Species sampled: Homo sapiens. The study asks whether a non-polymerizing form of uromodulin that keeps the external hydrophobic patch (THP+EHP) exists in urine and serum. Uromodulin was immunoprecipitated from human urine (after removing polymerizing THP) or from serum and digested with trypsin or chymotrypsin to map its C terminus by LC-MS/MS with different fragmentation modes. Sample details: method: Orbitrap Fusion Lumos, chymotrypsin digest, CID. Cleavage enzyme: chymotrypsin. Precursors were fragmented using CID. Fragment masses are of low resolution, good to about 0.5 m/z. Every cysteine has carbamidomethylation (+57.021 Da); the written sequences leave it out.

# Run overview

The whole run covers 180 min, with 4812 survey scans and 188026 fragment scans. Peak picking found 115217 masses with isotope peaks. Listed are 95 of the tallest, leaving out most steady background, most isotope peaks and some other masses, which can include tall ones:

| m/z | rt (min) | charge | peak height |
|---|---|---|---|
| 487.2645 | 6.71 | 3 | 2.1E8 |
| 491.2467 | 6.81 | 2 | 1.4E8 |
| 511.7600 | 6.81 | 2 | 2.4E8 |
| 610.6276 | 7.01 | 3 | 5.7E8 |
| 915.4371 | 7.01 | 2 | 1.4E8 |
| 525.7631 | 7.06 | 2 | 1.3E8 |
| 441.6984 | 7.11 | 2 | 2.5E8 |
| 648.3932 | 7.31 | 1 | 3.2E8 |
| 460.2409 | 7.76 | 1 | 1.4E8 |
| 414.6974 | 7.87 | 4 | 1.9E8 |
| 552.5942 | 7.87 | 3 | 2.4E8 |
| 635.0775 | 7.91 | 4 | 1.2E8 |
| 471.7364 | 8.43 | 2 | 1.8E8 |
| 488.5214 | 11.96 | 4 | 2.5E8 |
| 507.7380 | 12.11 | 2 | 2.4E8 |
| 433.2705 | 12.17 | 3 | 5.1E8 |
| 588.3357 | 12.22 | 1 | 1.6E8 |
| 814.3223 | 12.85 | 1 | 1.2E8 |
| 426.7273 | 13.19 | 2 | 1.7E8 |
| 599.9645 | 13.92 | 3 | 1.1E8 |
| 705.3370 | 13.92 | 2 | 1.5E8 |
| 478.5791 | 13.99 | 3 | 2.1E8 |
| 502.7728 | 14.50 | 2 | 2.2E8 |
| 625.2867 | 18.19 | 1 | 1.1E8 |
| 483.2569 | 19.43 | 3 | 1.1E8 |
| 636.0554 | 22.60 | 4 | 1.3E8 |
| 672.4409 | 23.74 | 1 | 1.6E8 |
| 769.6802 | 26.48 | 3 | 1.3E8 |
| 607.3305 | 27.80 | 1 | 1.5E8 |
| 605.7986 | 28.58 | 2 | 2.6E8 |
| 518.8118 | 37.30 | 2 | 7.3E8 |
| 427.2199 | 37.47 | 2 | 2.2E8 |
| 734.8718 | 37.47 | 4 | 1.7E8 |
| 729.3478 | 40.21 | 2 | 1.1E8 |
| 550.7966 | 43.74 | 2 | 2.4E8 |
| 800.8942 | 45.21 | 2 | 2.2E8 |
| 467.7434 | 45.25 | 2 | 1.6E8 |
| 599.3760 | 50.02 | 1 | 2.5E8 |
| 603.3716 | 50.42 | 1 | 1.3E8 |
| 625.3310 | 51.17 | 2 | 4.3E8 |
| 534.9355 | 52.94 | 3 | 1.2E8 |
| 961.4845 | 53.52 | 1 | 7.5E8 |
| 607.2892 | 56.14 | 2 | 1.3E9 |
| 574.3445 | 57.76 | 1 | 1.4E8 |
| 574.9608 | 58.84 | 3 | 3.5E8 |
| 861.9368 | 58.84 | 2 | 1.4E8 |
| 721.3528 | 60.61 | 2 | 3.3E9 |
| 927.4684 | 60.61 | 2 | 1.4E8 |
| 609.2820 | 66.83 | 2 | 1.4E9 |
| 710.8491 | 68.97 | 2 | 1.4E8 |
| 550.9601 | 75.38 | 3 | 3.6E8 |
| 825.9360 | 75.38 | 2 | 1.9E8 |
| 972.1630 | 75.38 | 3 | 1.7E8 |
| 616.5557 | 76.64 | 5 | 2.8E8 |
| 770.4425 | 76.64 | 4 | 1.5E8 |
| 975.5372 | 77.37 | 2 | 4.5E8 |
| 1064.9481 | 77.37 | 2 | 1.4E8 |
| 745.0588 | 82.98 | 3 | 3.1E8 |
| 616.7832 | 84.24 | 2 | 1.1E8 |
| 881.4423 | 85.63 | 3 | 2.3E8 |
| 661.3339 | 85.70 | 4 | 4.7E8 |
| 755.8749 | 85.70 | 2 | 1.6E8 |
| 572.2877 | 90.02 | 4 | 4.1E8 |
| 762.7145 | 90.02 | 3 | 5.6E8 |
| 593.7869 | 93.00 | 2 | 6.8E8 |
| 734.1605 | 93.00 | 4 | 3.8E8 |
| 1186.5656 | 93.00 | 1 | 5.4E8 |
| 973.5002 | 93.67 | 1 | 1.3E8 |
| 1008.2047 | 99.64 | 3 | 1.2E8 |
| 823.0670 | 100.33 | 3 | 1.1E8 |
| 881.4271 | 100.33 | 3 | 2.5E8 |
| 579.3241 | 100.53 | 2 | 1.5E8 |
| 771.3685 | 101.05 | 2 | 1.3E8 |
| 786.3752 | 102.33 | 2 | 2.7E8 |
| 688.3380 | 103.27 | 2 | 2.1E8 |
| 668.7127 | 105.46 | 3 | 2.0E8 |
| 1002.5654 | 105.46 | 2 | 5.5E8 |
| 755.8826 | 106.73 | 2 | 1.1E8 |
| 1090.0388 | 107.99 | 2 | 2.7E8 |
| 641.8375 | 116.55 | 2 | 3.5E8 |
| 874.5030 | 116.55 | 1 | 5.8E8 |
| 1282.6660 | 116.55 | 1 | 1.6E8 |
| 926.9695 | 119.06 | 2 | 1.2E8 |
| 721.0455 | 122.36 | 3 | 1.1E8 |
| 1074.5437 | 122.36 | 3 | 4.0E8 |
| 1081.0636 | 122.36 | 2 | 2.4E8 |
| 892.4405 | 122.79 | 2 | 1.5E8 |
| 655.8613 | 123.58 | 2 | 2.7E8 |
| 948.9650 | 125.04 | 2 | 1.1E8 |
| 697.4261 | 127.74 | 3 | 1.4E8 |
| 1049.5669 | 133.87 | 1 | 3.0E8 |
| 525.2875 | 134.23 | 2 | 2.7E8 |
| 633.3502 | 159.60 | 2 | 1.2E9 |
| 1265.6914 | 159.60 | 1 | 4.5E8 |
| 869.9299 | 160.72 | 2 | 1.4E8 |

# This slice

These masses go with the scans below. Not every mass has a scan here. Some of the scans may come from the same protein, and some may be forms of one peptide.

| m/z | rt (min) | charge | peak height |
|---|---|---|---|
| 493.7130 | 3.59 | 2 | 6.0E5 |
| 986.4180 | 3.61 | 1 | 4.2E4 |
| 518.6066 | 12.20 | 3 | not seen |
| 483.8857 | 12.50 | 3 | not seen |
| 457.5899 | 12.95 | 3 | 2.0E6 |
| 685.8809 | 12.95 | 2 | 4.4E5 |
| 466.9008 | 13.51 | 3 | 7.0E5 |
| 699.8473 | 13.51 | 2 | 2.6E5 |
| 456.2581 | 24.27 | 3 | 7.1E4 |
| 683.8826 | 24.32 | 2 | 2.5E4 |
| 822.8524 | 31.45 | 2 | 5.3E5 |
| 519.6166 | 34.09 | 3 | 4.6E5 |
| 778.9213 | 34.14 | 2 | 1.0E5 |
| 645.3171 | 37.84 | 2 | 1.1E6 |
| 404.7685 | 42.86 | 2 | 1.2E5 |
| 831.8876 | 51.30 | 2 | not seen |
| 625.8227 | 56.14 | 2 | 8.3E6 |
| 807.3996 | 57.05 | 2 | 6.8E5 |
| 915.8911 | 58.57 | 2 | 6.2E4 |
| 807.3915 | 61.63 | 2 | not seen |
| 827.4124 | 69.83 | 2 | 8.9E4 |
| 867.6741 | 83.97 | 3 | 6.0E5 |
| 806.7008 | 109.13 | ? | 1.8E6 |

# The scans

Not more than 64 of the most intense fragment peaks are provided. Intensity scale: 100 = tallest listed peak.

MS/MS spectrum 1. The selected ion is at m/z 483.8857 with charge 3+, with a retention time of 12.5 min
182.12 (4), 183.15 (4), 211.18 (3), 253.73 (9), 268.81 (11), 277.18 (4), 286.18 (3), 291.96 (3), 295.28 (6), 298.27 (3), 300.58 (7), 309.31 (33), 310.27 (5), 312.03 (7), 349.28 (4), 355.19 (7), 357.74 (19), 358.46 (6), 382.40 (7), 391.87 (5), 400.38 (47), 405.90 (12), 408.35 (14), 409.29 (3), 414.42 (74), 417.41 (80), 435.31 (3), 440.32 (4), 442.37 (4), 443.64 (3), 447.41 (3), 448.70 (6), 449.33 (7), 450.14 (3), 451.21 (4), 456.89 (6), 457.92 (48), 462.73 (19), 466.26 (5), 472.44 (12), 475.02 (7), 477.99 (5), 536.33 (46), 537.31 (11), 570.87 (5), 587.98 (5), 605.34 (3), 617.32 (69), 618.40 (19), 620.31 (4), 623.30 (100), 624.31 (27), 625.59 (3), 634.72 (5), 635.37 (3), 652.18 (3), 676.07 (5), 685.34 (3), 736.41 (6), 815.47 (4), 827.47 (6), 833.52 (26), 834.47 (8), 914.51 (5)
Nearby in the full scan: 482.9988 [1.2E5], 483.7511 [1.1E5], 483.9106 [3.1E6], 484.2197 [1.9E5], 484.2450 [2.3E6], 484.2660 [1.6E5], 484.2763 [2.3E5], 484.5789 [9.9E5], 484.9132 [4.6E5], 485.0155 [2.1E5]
Best hit: M[Oxidation]GYVSGFGVMEEK (confidence 0.30) / something unlisted (confidence 0.70)
Protein: Complement C1r subcomponent (C1R, P00736), if the peptide is right
Assignments: 623.30 y11++, 617.32 y5-H2O, 457.92 b9++, 536.33 y4, 618.40 y5-H2O iso1, 408.35 b8++, 537.31 y4 iso1, 268.81 y4++, 914.51 b9, 815.47 b8, 635.37 y5

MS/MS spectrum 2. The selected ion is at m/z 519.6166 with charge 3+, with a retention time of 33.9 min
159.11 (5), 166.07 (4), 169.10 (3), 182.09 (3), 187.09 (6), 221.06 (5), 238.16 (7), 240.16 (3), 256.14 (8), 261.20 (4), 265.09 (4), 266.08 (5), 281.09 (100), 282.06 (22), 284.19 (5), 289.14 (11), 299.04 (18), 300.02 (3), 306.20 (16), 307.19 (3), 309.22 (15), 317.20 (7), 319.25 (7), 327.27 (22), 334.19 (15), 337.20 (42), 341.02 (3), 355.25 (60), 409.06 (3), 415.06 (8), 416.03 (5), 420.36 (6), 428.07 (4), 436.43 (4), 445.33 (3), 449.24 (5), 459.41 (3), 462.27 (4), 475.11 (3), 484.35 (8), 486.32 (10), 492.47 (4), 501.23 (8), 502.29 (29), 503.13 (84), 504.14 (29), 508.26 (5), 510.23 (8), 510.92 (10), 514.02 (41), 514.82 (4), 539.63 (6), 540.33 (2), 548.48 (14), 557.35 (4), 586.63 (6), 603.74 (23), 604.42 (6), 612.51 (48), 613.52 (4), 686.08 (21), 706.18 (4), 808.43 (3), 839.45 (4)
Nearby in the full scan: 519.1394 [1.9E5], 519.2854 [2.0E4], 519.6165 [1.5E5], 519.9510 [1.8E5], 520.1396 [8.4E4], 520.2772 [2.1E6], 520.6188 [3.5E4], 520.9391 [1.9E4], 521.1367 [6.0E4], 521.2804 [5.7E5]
Best hit: WFQQKPGQAPRTL (confidence 0.99)
Protein: Immunoglobulin lambda variable 7-46 (IGLV7-46, A0A075B6I9)
Assignments: 612.51 y11++, 514.02 precursor-H2O+++, 686.08 y12++, 306.20 a2, 334.19 b2, 548.48 y10++, 486.32 y4, 484.35 y9++, 420.36 y8++, 839.45 y8, 557.35 y5, 462.27 b3

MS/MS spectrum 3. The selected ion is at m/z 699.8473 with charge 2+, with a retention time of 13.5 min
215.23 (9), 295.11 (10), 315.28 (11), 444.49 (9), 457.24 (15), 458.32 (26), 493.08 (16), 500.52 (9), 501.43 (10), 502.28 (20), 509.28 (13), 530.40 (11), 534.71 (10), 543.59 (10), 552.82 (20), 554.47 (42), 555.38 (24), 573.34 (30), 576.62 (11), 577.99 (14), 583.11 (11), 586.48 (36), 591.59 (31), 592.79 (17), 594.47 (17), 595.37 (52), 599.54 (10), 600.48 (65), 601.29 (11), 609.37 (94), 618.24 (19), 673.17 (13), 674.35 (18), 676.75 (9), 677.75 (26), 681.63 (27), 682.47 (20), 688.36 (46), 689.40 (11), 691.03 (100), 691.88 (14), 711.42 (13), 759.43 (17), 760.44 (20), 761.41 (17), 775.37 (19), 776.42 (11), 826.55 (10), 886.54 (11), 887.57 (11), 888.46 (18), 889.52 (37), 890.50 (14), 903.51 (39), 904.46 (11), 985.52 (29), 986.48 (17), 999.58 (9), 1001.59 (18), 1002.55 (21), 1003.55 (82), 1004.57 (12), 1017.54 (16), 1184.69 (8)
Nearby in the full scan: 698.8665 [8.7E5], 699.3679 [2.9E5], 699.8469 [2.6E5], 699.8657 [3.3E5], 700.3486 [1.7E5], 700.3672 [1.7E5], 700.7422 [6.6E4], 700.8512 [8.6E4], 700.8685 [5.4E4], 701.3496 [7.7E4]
Best hit: TISRDDSKNSLY (confidence 0.99)
Protein: Immunoglobulin heavy variable 3-72 (IGHV3-72, A0A0B4J1Y9)
Assignments: 691.03 precursor-H2O++, 609.37 b11++, 688.36 b6, 903.51 b8, 573.34 b5, 458.32 b4, 775.37 b7, 1017.54 b9, 711.42 y6, 886.54 b8-NH3, 904.46 b8 iso1, 689.40 b6 iso1, 776.42 b7 iso1, 826.55 y7, 295.11 y2, 999.58 b9-H2O, 215.23 b2, 1184.69 y10

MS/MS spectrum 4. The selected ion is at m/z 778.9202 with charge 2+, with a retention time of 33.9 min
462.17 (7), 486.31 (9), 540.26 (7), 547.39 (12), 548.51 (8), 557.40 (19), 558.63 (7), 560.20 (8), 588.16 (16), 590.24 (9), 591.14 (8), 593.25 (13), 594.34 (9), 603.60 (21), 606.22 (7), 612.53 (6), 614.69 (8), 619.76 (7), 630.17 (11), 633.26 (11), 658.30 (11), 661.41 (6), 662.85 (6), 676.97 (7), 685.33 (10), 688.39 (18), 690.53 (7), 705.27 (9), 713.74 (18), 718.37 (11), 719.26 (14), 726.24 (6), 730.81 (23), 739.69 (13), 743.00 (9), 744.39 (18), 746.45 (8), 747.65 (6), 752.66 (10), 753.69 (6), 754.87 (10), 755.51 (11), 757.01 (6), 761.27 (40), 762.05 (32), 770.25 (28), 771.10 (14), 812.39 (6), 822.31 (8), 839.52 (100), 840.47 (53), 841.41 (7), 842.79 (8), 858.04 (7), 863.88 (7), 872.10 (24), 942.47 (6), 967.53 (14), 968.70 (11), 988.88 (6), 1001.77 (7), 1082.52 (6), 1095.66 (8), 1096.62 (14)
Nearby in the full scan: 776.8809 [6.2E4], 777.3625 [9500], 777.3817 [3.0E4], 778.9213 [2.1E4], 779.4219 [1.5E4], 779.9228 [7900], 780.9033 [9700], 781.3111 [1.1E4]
Same neutral mass as scan 2, at another charge and at about the same time. The peaks in common include scan 2's b3, y4, y5, y8 and y11++.
Best hit: WFQQKPGQAPRTL (confidence 0.99)
Protein: Immunoglobulin lambda variable 7-46 (IGLV7-46, A0A075B6I9)
Assignments: 839.52 y8, 840.47 y8 iso1, 557.40 y5, 967.53 y9, 718.37 b5, 685.33 y6, 486.31 y4, 590.24 b4, 1095.66 y10, 462.17 b3, 612.53 y11++

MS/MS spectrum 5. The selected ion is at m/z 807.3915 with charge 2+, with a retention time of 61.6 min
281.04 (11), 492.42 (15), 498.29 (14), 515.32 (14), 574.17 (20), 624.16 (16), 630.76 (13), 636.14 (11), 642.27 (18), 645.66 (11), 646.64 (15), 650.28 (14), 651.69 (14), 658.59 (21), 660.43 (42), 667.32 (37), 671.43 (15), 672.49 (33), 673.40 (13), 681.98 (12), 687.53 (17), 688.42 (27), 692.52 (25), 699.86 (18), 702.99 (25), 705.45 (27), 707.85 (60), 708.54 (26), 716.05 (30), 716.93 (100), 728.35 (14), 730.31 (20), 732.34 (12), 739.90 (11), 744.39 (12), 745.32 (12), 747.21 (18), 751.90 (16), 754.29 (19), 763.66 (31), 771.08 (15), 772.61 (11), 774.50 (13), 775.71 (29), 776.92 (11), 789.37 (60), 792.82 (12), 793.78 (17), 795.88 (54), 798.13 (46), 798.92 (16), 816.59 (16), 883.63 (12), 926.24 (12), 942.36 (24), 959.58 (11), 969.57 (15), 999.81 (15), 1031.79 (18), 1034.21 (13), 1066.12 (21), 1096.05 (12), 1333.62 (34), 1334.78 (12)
Best hit: LQMN[Deamidated]SLKTEDTAVY (confidence 0.15) / LQ[Deamidated]MNSLKTEDTAVY (confidence 0.10) / something unlisted (confidence 0.75)
Protein: Immunoglobulin heavy variable 3-72 (IGHV3-72, A0A0B4J1Y9) (or a close relative), if the peptide is right
Assignments (top candidate): 716.93 b13++, 660.43 a6, 667.32 b12++, 1333.62 b12, 688.42 b6, 816.59 b7, 671.43 b6-NH3, 1334.78 b12 iso1, 281.04 y2

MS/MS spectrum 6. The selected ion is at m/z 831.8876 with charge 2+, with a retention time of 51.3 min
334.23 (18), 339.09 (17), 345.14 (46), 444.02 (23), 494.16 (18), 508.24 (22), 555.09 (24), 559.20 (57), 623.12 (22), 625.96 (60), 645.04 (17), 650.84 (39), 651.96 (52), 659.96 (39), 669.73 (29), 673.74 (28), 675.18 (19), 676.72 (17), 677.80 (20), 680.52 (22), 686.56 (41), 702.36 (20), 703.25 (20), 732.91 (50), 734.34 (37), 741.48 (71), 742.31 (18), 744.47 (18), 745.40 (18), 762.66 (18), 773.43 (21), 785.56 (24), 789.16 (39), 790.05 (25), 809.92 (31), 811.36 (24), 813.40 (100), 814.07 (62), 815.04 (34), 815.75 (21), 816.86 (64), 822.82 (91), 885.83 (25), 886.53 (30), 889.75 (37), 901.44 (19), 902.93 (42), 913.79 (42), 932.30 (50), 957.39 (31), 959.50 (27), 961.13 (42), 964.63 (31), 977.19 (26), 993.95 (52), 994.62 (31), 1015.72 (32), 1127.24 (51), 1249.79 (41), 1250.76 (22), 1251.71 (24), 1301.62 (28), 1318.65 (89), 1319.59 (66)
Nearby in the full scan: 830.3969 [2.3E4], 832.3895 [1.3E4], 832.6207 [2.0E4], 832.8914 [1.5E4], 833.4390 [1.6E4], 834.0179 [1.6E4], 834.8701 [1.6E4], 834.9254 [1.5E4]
Best hit: QMNSLKTEDTAVYY (confidence 0.90)
Protein: Immunoglobulin heavy variable 3-72 (IGHV3-72, A0A0B4J1Y9) (or a close relative)
Assignments: 822.82 precursor-H2O++, 1318.65 b12, 741.48 b13++, 1319.59 b12 iso1, 932.30 b8, 345.14 y2, 961.13 y8, 659.96 b12++, 1301.62 b12-NH3, 444.02 y3 or b4-NH3, 702.36 b6

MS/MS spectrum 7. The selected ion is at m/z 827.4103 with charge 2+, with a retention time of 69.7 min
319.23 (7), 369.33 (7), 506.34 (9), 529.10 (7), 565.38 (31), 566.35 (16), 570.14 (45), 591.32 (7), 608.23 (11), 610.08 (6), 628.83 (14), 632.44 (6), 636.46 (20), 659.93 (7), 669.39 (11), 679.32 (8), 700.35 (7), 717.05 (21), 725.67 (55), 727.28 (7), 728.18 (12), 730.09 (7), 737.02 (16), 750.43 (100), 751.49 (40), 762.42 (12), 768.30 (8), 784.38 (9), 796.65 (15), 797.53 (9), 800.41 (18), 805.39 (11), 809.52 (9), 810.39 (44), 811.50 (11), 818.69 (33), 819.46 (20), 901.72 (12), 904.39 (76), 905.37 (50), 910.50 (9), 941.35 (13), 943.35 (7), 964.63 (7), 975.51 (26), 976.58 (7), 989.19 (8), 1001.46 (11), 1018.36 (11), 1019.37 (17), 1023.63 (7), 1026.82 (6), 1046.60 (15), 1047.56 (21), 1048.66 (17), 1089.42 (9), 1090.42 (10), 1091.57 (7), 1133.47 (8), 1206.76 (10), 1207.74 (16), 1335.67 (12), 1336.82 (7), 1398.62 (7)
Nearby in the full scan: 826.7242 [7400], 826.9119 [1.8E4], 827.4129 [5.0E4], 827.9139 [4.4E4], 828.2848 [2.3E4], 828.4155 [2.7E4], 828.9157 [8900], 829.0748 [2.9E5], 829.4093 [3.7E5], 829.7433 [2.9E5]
Best hit: VRLPVANPQACENW (confidence 0.99)
Protein: Complement C1r subcomponent (C1R, P00736)
Assignments: 750.43 b7, 904.39 y7, 725.67 b13++, 905.37 y7 iso1, 751.49 b7 iso1, 818.69 precursor-H2O++, 565.38 b5, 975.51 b9, 636.46 b6, 566.35 b5 iso1, 1046.60 b10, 1335.67 b12, 1001.46 y8-NH3, 608.23 y4, 1018.36 y8, 1206.76 b11, 1089.42 y9, 679.32 y5, 319.23 y2, 369.33 b3, 591.32 y4-NH3, 976.58 b9 iso1, 1336.82 b12 iso1, 1398.62 y12

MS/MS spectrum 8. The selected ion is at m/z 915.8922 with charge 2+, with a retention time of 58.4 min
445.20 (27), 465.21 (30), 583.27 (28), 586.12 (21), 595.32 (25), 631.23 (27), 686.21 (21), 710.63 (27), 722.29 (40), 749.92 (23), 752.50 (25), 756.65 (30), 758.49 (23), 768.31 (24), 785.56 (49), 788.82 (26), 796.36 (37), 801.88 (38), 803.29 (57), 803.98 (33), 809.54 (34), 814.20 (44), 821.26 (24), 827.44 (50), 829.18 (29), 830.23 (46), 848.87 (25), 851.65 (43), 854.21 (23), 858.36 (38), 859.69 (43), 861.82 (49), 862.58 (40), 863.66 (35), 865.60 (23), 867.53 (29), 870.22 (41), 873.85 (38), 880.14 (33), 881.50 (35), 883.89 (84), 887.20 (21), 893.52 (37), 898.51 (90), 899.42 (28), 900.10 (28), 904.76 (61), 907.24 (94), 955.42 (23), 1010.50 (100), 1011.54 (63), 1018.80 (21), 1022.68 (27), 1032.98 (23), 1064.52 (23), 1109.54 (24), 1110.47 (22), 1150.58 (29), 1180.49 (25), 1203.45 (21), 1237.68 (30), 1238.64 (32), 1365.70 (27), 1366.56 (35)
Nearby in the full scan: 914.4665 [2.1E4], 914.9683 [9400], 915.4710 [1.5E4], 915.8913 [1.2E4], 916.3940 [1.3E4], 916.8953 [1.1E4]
Best hit: TCGSSTGAVTSGHYPYW (confidence 0.99)
Protein: Immunoglobulin lambda variable 7-46 (IGLV7-46, A0A075B6I9)
Assignments: 1010.50 y8, 907.24 precursor-H2O++, 1011.54 y8 iso1, 785.56 y15++, 722.29 b8, 1366.56 b14, 1237.68 y11, 465.21 y3, 1180.49 y10, 1109.54 y9, 821.26 b9, 865.60 y16++, 1110.47 y9 iso1, 1203.45 b13

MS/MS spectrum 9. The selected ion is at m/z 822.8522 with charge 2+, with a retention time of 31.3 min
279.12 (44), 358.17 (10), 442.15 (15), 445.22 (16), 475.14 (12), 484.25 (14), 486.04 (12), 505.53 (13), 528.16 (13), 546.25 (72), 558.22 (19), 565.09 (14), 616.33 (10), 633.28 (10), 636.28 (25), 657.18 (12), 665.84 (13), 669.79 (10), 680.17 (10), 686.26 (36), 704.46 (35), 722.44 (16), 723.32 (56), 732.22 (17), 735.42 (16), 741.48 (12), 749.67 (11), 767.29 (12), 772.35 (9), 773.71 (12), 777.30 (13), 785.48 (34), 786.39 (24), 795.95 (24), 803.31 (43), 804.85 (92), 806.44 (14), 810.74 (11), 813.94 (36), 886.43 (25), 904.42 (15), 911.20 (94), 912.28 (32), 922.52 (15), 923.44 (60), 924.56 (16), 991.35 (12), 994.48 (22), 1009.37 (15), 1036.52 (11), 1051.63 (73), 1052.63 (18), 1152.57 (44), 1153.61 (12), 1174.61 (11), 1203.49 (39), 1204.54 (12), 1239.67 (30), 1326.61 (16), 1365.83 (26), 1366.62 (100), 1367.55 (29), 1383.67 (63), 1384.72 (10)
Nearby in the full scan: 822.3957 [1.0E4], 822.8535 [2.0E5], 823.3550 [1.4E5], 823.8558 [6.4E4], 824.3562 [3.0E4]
Relative to scan 8, the neutral mass is about 186.08 Da lighter. Recurring here: that scan's b8, b13 and b14. Moved by the same mass, divided by the ion's charge: scan 8's y3 to 279.12 (y2 here), y9 to 923.44 (y8 here), y10 to 994.48 (y9 here), y11 to 1051.63 (y10 here), y16++ to 772.35 (y15++ here).
Best hit: TCGSSTGAVTSGHYPY (confidence 0.99)
Protein: Immunoglobulin lambda variable 7-46 (IGLV7-46, A0A075B6I9)
Assignments: 1366.62 b14, 1051.63 y10, 1383.67 y14, 923.44 y8, 723.32 y6, 1152.57 y11, 279.12 y2, 803.31 b9-H2O, 1203.49 b13, 813.94 precursor-H2O++, 1239.67 y12, 1367.55 b14 iso1, 636.28 y5, 994.48 y9, 1052.63 y10 iso1, 722.44 b8, 1326.61 y13, 924.56 y8 iso1, 904.42 b10-H2O, 442.15 y3, 1009.37 b11, 922.52 b10, 806.44 y7-H2O, 475.14 b5-H2O, 1153.61 y11 iso1, 991.35 b11-H2O, 1204.54 b13 iso1, 1384.72 y14 iso1, 633.28 b7-H2O, 772.35 y15++

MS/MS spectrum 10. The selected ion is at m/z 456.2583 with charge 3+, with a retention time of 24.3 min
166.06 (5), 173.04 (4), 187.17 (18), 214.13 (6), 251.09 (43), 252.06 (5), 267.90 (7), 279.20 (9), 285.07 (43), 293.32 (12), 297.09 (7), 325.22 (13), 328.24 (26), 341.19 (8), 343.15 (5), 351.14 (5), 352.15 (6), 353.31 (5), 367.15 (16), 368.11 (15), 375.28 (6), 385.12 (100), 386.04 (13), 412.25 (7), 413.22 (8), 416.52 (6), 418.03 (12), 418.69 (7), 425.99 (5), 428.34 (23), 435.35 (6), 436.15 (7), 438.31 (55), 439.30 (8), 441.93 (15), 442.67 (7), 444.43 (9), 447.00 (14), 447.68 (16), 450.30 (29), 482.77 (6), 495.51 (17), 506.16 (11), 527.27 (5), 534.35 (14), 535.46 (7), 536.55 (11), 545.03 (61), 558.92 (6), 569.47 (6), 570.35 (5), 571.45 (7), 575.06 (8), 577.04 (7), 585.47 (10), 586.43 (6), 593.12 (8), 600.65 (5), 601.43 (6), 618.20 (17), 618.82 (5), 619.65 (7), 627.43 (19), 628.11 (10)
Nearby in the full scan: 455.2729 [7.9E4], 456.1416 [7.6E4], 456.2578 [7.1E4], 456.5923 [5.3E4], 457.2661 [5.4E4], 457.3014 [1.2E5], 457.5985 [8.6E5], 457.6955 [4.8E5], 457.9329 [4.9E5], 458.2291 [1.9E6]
Best hit: DYVKISADKKSL (confidence 0.99)
Protein: Complement C1r subcomponent (C1R, P00736)
Assignments: 545.03 y10++, 251.09 a2, 450.30 precursor-H2O+++, 495.51 y9++, 447.00 b8++, 506.16 b4, 279.20 b2, 575.06 b10++

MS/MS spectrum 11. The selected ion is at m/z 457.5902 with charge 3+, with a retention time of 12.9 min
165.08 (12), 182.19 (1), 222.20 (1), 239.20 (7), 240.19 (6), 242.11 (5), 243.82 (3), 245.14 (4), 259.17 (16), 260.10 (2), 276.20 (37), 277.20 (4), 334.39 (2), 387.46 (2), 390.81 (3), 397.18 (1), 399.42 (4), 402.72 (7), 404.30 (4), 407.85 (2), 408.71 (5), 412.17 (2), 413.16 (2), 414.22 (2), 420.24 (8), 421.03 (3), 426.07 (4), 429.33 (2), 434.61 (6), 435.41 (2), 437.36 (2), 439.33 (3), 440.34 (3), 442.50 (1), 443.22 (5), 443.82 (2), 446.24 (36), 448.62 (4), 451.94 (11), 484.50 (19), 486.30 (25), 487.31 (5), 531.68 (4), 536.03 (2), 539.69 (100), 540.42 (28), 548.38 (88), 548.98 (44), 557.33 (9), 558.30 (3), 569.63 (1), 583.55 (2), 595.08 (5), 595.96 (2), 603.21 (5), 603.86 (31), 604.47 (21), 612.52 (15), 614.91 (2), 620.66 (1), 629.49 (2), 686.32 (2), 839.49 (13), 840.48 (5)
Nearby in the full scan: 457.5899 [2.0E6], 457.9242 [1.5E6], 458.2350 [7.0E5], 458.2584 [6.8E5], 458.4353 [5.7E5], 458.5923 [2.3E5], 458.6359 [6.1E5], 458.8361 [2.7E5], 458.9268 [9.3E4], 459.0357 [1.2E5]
Relative to scan 4, this peptide measures about 186.08 Da lighter. Recurring here: that scan's y4, y5, y8 and y11++. Shifted by that mass: that scan's b3 to 276.20 (b2 here), b4 to 404.30 (b3 here).
Best hit: FQQKPGQAPRTL (confidence 0.99)
Protein: Immunoglobulin lambda variable 7-46 (IGLV7-46, A0A075B6I9)
Assignments: 548.38 y10++, 276.20 b2, 540.42 y5-NH3, 486.30 y4, 484.50 y9++, 259.17 b2-NH3, 612.52 y11++, 839.49 y8, 451.94 precursor-H2O+++, 557.33 y5, 420.24 y8++, 443.22 b8++, 487.31 y4 iso1, 840.48 y8 iso1, 404.30 b3, 558.30 y5 iso1

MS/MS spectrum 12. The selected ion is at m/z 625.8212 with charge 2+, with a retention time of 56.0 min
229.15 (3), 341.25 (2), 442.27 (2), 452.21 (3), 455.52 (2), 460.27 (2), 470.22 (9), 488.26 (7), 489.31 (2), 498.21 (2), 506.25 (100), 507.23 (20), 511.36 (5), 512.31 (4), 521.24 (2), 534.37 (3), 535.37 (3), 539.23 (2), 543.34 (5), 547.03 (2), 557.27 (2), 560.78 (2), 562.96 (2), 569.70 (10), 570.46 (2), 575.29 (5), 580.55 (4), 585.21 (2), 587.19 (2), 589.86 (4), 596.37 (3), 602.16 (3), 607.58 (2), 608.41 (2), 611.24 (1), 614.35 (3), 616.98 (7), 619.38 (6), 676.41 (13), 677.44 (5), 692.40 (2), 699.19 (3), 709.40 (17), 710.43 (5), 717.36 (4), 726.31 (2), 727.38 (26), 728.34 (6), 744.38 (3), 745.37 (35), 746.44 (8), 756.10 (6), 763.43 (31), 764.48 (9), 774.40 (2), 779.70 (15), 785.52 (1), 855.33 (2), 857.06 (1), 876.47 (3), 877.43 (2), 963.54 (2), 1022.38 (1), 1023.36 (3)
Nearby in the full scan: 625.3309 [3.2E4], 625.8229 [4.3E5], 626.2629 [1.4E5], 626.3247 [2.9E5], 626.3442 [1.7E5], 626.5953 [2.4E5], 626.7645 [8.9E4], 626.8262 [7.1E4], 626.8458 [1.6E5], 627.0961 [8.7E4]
Best hit: ASESISGIPSRF (confidence 0.99)
Assignments: 506.25 y4, 745.37 b8, 763.43 y7, 727.38 b8-H2O, 507.23 y4 iso1, 676.41 y6, 470.22 b5-H2O, 764.48 y7 iso1, 616.98 precursor-H2O++, 728.34 b8-H2O iso1, 619.38 y5, 677.44 y6 iso1, 575.29 b6, 717.36 a8, 876.47 y8, 614.35 b7-H2O, 557.27 b6-H2O, 877.43 y8 iso1

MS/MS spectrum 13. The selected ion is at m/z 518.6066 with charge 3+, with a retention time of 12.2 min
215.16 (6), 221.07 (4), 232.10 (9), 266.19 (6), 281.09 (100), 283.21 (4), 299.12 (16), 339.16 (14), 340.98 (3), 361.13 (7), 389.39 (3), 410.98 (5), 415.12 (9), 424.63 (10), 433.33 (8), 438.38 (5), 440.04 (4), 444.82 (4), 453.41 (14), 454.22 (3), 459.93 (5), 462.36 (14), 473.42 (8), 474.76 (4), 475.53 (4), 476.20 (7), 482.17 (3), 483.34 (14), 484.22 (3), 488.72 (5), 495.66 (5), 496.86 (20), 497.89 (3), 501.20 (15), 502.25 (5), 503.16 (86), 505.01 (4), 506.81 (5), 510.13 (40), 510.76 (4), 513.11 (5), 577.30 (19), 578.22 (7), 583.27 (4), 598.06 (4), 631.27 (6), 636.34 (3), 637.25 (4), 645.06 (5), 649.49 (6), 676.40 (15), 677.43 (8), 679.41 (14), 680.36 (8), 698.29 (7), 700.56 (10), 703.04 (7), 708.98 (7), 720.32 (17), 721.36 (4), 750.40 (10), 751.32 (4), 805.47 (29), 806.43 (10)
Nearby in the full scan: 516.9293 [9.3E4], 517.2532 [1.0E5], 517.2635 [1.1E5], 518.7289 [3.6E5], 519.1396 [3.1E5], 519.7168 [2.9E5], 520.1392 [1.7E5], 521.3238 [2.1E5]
Best hit: HQQQPGKAPRYLM (confidence 0.60) / something unlisted (confidence 0.40)
Protein: Immunoglobulin lambda variable 4-60 (IGLV4-60, A0A075B6I1), if the peptide is right
Assignments: 676.40 b6, 339.16 b6++, 679.41 y5, 750.40 y6, 677.43 b6 iso1, 680.36 y5 iso1, 708.98 y12++, 266.19 b2, 645.06 y11++, 751.32 y6 iso1

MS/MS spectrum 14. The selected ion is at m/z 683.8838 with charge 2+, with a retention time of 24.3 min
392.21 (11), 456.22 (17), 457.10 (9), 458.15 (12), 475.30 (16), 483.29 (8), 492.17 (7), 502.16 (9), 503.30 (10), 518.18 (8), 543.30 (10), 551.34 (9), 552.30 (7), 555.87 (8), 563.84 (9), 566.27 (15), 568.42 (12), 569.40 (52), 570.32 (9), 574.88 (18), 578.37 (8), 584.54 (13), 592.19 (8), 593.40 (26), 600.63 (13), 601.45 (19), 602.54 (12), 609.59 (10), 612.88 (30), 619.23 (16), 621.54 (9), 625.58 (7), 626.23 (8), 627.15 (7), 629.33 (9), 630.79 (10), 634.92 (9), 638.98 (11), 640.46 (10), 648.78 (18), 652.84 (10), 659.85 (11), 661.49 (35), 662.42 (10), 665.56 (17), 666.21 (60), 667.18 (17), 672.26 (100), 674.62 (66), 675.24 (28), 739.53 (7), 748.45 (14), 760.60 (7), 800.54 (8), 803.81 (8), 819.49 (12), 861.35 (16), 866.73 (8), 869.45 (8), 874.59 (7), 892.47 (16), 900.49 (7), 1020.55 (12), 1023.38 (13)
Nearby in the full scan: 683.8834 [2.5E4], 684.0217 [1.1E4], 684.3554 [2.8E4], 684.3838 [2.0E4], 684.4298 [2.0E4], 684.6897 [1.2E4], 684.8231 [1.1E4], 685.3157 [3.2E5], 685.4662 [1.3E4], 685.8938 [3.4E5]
Best hit: DYVKISADKKSL (confidence 0.99)
Protein: Complement C1r subcomponent (C1R, P00736)
Assignments: 674.62 precursor-H2O++, 661.49 y6, 601.45 b5-H2O, 892.47 b8, 861.35 y8, 475.30 y4, 619.23 b5, 748.45 y7, 1020.55 b9, 662.42 y6 iso1, 874.59 b8-H2O

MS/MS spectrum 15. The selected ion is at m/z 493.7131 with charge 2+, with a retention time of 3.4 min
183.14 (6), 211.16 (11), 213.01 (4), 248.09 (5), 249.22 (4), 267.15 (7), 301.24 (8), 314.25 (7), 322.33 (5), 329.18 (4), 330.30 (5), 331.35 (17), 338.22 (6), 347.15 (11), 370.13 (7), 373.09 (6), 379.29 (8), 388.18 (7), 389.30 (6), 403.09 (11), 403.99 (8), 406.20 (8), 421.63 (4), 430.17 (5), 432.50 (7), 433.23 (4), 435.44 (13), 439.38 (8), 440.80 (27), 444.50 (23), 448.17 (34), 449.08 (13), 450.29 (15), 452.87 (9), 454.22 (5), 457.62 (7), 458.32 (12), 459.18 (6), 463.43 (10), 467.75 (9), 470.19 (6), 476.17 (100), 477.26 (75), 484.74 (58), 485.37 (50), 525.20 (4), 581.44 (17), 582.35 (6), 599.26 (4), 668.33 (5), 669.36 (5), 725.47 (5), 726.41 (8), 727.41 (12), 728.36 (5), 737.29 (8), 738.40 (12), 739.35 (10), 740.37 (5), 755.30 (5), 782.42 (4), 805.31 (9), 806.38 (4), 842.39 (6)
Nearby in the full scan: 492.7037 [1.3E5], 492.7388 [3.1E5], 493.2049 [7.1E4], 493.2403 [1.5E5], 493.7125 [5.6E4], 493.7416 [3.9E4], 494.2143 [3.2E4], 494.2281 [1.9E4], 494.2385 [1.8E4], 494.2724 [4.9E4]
Best hit: SGSSSGADRY (confidence 0.99)
Protein: Immunoglobulin lambda variable 4-60 (IGLV4-60, A0A075B6I1)
Assignments: 484.74 precursor-H2O++, 581.44 y5, 450.29 y9++, 738.40 y7-NH3, 463.43 b6, 805.31 b9, 406.20 b5, 737.29 y7-H2O, 301.24 b4-H2O, 388.18 b5-H2O, 842.39 y8, 582.35 y5 iso1, 338.22 y2, 668.33 y6, 755.30 y7, 806.38 b9 iso1

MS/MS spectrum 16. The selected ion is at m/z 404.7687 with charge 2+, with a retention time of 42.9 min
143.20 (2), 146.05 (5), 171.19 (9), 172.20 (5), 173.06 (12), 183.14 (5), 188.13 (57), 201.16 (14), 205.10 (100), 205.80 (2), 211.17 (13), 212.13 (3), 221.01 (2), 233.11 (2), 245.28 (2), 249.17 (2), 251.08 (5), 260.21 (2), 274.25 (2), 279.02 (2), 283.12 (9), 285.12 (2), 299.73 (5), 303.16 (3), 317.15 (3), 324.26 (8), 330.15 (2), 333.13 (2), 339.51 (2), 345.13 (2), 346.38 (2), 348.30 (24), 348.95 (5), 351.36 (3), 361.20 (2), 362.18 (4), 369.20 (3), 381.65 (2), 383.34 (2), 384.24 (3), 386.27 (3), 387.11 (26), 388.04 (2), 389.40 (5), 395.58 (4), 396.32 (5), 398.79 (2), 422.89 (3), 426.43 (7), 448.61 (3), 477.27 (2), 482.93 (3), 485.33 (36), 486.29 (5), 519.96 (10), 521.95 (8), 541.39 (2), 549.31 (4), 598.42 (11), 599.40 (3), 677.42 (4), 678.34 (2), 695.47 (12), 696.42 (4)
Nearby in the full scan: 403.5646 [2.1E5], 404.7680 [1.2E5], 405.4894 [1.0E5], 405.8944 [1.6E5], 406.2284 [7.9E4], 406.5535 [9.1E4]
Best hit: IPIPQKL (confidence 0.98)
Protein: Complement C1r subcomponent (C1R, P00736)
Assignments: 485.33 y4, 348.30 y6++, 211.17 b2, 695.47 y6, 598.42 y5, 324.26 b3, 486.29 y4 iso1, 183.14 a2, 299.73 y5++, 549.31 b5, 677.42 b6, 696.42 y6 iso1, 599.40 y5 iso1, 260.21 y2

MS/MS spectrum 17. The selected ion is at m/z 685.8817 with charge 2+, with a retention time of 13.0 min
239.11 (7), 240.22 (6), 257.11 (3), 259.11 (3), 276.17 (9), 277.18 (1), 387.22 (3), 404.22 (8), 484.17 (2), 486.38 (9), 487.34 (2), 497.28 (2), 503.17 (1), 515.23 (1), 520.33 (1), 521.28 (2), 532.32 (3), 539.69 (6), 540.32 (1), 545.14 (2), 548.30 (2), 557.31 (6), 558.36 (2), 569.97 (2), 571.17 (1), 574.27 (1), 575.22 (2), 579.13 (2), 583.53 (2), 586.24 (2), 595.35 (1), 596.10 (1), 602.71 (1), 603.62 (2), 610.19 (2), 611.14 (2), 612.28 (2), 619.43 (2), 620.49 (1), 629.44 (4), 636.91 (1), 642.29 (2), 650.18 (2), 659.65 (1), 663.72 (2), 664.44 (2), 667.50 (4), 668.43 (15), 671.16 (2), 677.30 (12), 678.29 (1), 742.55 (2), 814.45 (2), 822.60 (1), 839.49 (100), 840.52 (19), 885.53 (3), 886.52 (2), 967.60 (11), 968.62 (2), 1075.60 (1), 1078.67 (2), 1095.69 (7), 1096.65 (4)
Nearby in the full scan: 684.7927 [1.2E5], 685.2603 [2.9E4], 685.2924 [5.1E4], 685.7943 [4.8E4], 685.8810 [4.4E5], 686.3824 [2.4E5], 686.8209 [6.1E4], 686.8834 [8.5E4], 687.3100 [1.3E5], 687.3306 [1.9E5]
Same neutral mass as scan 11, at another charge and at about the same time. Shared peaks include scan 11's b2, b3, y4, y5, y8 and y10++.
Best hit: FQQKPGQAPRTL (confidence 0.99)
Protein: Immunoglobulin lambda variable 7-46 (IGLV7-46, A0A075B6I9)
Assignments: 839.49 y8, 840.52 y8 iso1, 668.43 b6-H2O or y6-NH3, 967.60 y9, 276.17 b2, 486.38 y4, 404.22 b3, 1095.69 y10, 557.31 y5, 629.44 b5, 1096.65 y10 iso1, 667.50 y6-H2O, 885.53 b8, 259.11 b2-NH3, 387.22 b3-NH3, 532.32 b4, 548.30 y10++, 742.55 y7, 968.62 y9 iso1, 814.45 b7, 487.34 y4 iso1, 558.36 y5 iso1, 886.52 b8 iso1

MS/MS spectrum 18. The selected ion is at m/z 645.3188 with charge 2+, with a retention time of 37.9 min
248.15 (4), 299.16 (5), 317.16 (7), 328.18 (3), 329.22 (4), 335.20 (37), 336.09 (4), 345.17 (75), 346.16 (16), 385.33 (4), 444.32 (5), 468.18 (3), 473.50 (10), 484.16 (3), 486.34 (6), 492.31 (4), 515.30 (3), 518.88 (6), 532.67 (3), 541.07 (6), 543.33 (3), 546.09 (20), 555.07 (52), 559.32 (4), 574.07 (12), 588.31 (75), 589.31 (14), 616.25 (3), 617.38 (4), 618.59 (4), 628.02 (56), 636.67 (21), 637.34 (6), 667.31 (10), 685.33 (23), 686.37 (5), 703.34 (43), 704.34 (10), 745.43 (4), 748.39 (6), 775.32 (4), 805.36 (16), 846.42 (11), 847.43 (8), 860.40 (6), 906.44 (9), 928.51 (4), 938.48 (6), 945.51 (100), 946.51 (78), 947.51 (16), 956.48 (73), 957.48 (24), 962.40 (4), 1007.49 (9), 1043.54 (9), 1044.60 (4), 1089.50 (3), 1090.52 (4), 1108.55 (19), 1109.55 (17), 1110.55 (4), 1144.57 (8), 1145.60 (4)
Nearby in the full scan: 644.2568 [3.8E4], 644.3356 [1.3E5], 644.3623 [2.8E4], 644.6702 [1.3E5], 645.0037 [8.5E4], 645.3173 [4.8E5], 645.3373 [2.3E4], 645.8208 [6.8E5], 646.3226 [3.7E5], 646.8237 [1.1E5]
Compared with scan 6, this peptide measures about 373.14 Da lighter. Recurring here: scan 6's y2. Moved by the same mass, divided by the ion's charge: that scan's b6 to 329.22 (b3 here), b8 to 559.32 (b5 here), b12 to 945.51 (b9 here), b12++ to 473.50 (b9++ here), b13++ to 555.07 (b10++ here).
Best hit: SLKTEDTAVYY (confidence 0.99)
Protein: Immunoglobulin heavy variable 3-72 (IGHV3-72, A0A0B4J1Y9) (or a close relative)
Assignments: 945.51 b9, 946.51 b9 iso1, 345.17 y2, 555.07 b10++, 1108.55 b10, 846.42 b8, 473.50 b9++, 847.43 b8 iso1, 860.40 y7, 444.32 y3, 559.32 b5, 1090.52 b10-H2O, 928.51 b9-NH3, 329.22 b3, 775.32 b7, 1089.50 y9, 515.30 y4, 616.25 y5

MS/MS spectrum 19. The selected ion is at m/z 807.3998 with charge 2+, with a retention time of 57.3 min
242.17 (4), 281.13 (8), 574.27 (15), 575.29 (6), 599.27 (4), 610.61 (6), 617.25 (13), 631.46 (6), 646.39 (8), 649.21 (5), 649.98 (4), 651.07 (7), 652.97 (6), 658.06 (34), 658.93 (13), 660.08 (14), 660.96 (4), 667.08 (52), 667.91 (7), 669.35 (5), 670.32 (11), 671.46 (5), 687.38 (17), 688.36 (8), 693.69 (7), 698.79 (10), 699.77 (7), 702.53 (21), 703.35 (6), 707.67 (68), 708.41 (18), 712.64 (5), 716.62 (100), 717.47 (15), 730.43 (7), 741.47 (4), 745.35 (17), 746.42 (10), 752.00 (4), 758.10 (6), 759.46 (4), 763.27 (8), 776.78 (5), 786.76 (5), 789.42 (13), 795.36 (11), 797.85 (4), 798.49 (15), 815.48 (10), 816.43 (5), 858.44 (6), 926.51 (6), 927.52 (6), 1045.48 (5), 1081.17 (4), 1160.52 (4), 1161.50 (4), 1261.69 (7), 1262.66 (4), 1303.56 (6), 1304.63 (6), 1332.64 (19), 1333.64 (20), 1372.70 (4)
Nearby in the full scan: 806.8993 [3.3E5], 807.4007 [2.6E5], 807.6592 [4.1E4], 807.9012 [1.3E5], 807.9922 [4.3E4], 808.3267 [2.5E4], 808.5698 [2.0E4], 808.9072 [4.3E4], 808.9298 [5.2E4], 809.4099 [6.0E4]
Best hit: LQMNSLKTEDTAVY as its M+1 isotope (confidence 0.99)
Protein: Immunoglobulin heavy variable 3-72 (IGHV3-72, A0A0B4J1Y9) (or a close relative)
Assignments: 716.62 b13++, 667.08 b12++, 658.06 b12-H2O++, 1332.64 b12, 687.38 b6, 574.27 b5, 670.32 b6-NH3, 815.48 b7, 281.13 y2, 688.36 b6 iso1, 1261.69 b11, 926.51 y8, 575.29 b5 iso1, 671.46 b6-NH3 iso1, 1045.48 b9, 816.43 b7 iso1, 669.35 b6-H2O, 1160.52 b10, 242.17 b2, 1262.66 b11 iso1

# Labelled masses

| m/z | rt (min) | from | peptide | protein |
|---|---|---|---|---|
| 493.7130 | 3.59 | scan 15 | SGSSSGADRY | IGLV4-60 |
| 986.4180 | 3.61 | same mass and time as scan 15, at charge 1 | SGSSSGADRY | IGLV4-60 |
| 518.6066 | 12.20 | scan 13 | HQQQPGKAPRYLM (uncertain) | IGLV4-60, if the peptide is right |
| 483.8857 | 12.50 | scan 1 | M[Oxidation]GYVSGFGVMEEK (only a guess) | C1R, if the peptide is right |
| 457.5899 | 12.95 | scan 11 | FQQKPGQAPRTL | IGLV7-46 |
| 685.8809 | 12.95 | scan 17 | FQQKPGQAPRTL | IGLV7-46 |
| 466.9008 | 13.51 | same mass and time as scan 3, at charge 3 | TISRDDSKNSLY | IGHV3-72 |
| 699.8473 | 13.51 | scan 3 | TISRDDSKNSLY | IGHV3-72 |
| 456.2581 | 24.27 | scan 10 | DYVKISADKKSL | C1R |
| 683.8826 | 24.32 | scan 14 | DYVKISADKKSL | C1R |
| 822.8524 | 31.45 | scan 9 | TCGSSTGAVTSGHYPY | IGLV7-46 |
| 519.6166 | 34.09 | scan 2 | WFQQKPGQAPRTL | IGLV7-46 |
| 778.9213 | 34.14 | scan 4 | WFQQKPGQAPRTL | IGLV7-46 |
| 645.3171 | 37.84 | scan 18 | SLKTEDTAVYY | IGHV3-72 (or a close relative) |
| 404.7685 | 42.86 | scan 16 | IPIPQKL | C1R |
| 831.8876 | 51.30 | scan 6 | QMNSLKTEDTAVYY | IGHV3-72 (or a close relative) |
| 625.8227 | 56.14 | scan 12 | ASESISGIPSRF | - |
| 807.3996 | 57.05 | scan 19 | LQMNSLKTEDTAVY as its M+1 isotope | IGHV3-72 (or a close relative) |
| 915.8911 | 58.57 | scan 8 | TCGSSTGAVTSGHYPYW | IGLV7-46 |
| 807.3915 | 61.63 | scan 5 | LQMN[Deamidated]SLKTEDTAVY (only a guess) | IGHV3-72 (or a close relative), if the peptide is right |
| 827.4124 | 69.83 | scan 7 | VRLPVANPQACENW | C1R |
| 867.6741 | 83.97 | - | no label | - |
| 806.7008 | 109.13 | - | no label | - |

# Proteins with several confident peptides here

- Scans 2, 4, 8, 9, 11 and 17: 4 peptides of Immunoglobulin lambda variable 7-46 (IGLV7-46, A0A075B6I9). These scans cover residues 40-68 of its 117 residues.
- Scans 3, 6, 18 and 19: 4 peptides of Immunoglobulin heavy variable 3-72 (IGHV3-72, A0A0B4J1Y9). These scans cover residues 90-116 of its 119 residues. 3 of the peptides could also come from a close relative. Scan 5 may belong here too.
- Scans 7, 10, 14 and 16: 3 peptides of Complement C1r subcomponent (C1R, P00736). These scans cover residues 19-25, 74-85 and 610-623 of its 705 residues. Scan 1 may belong here too.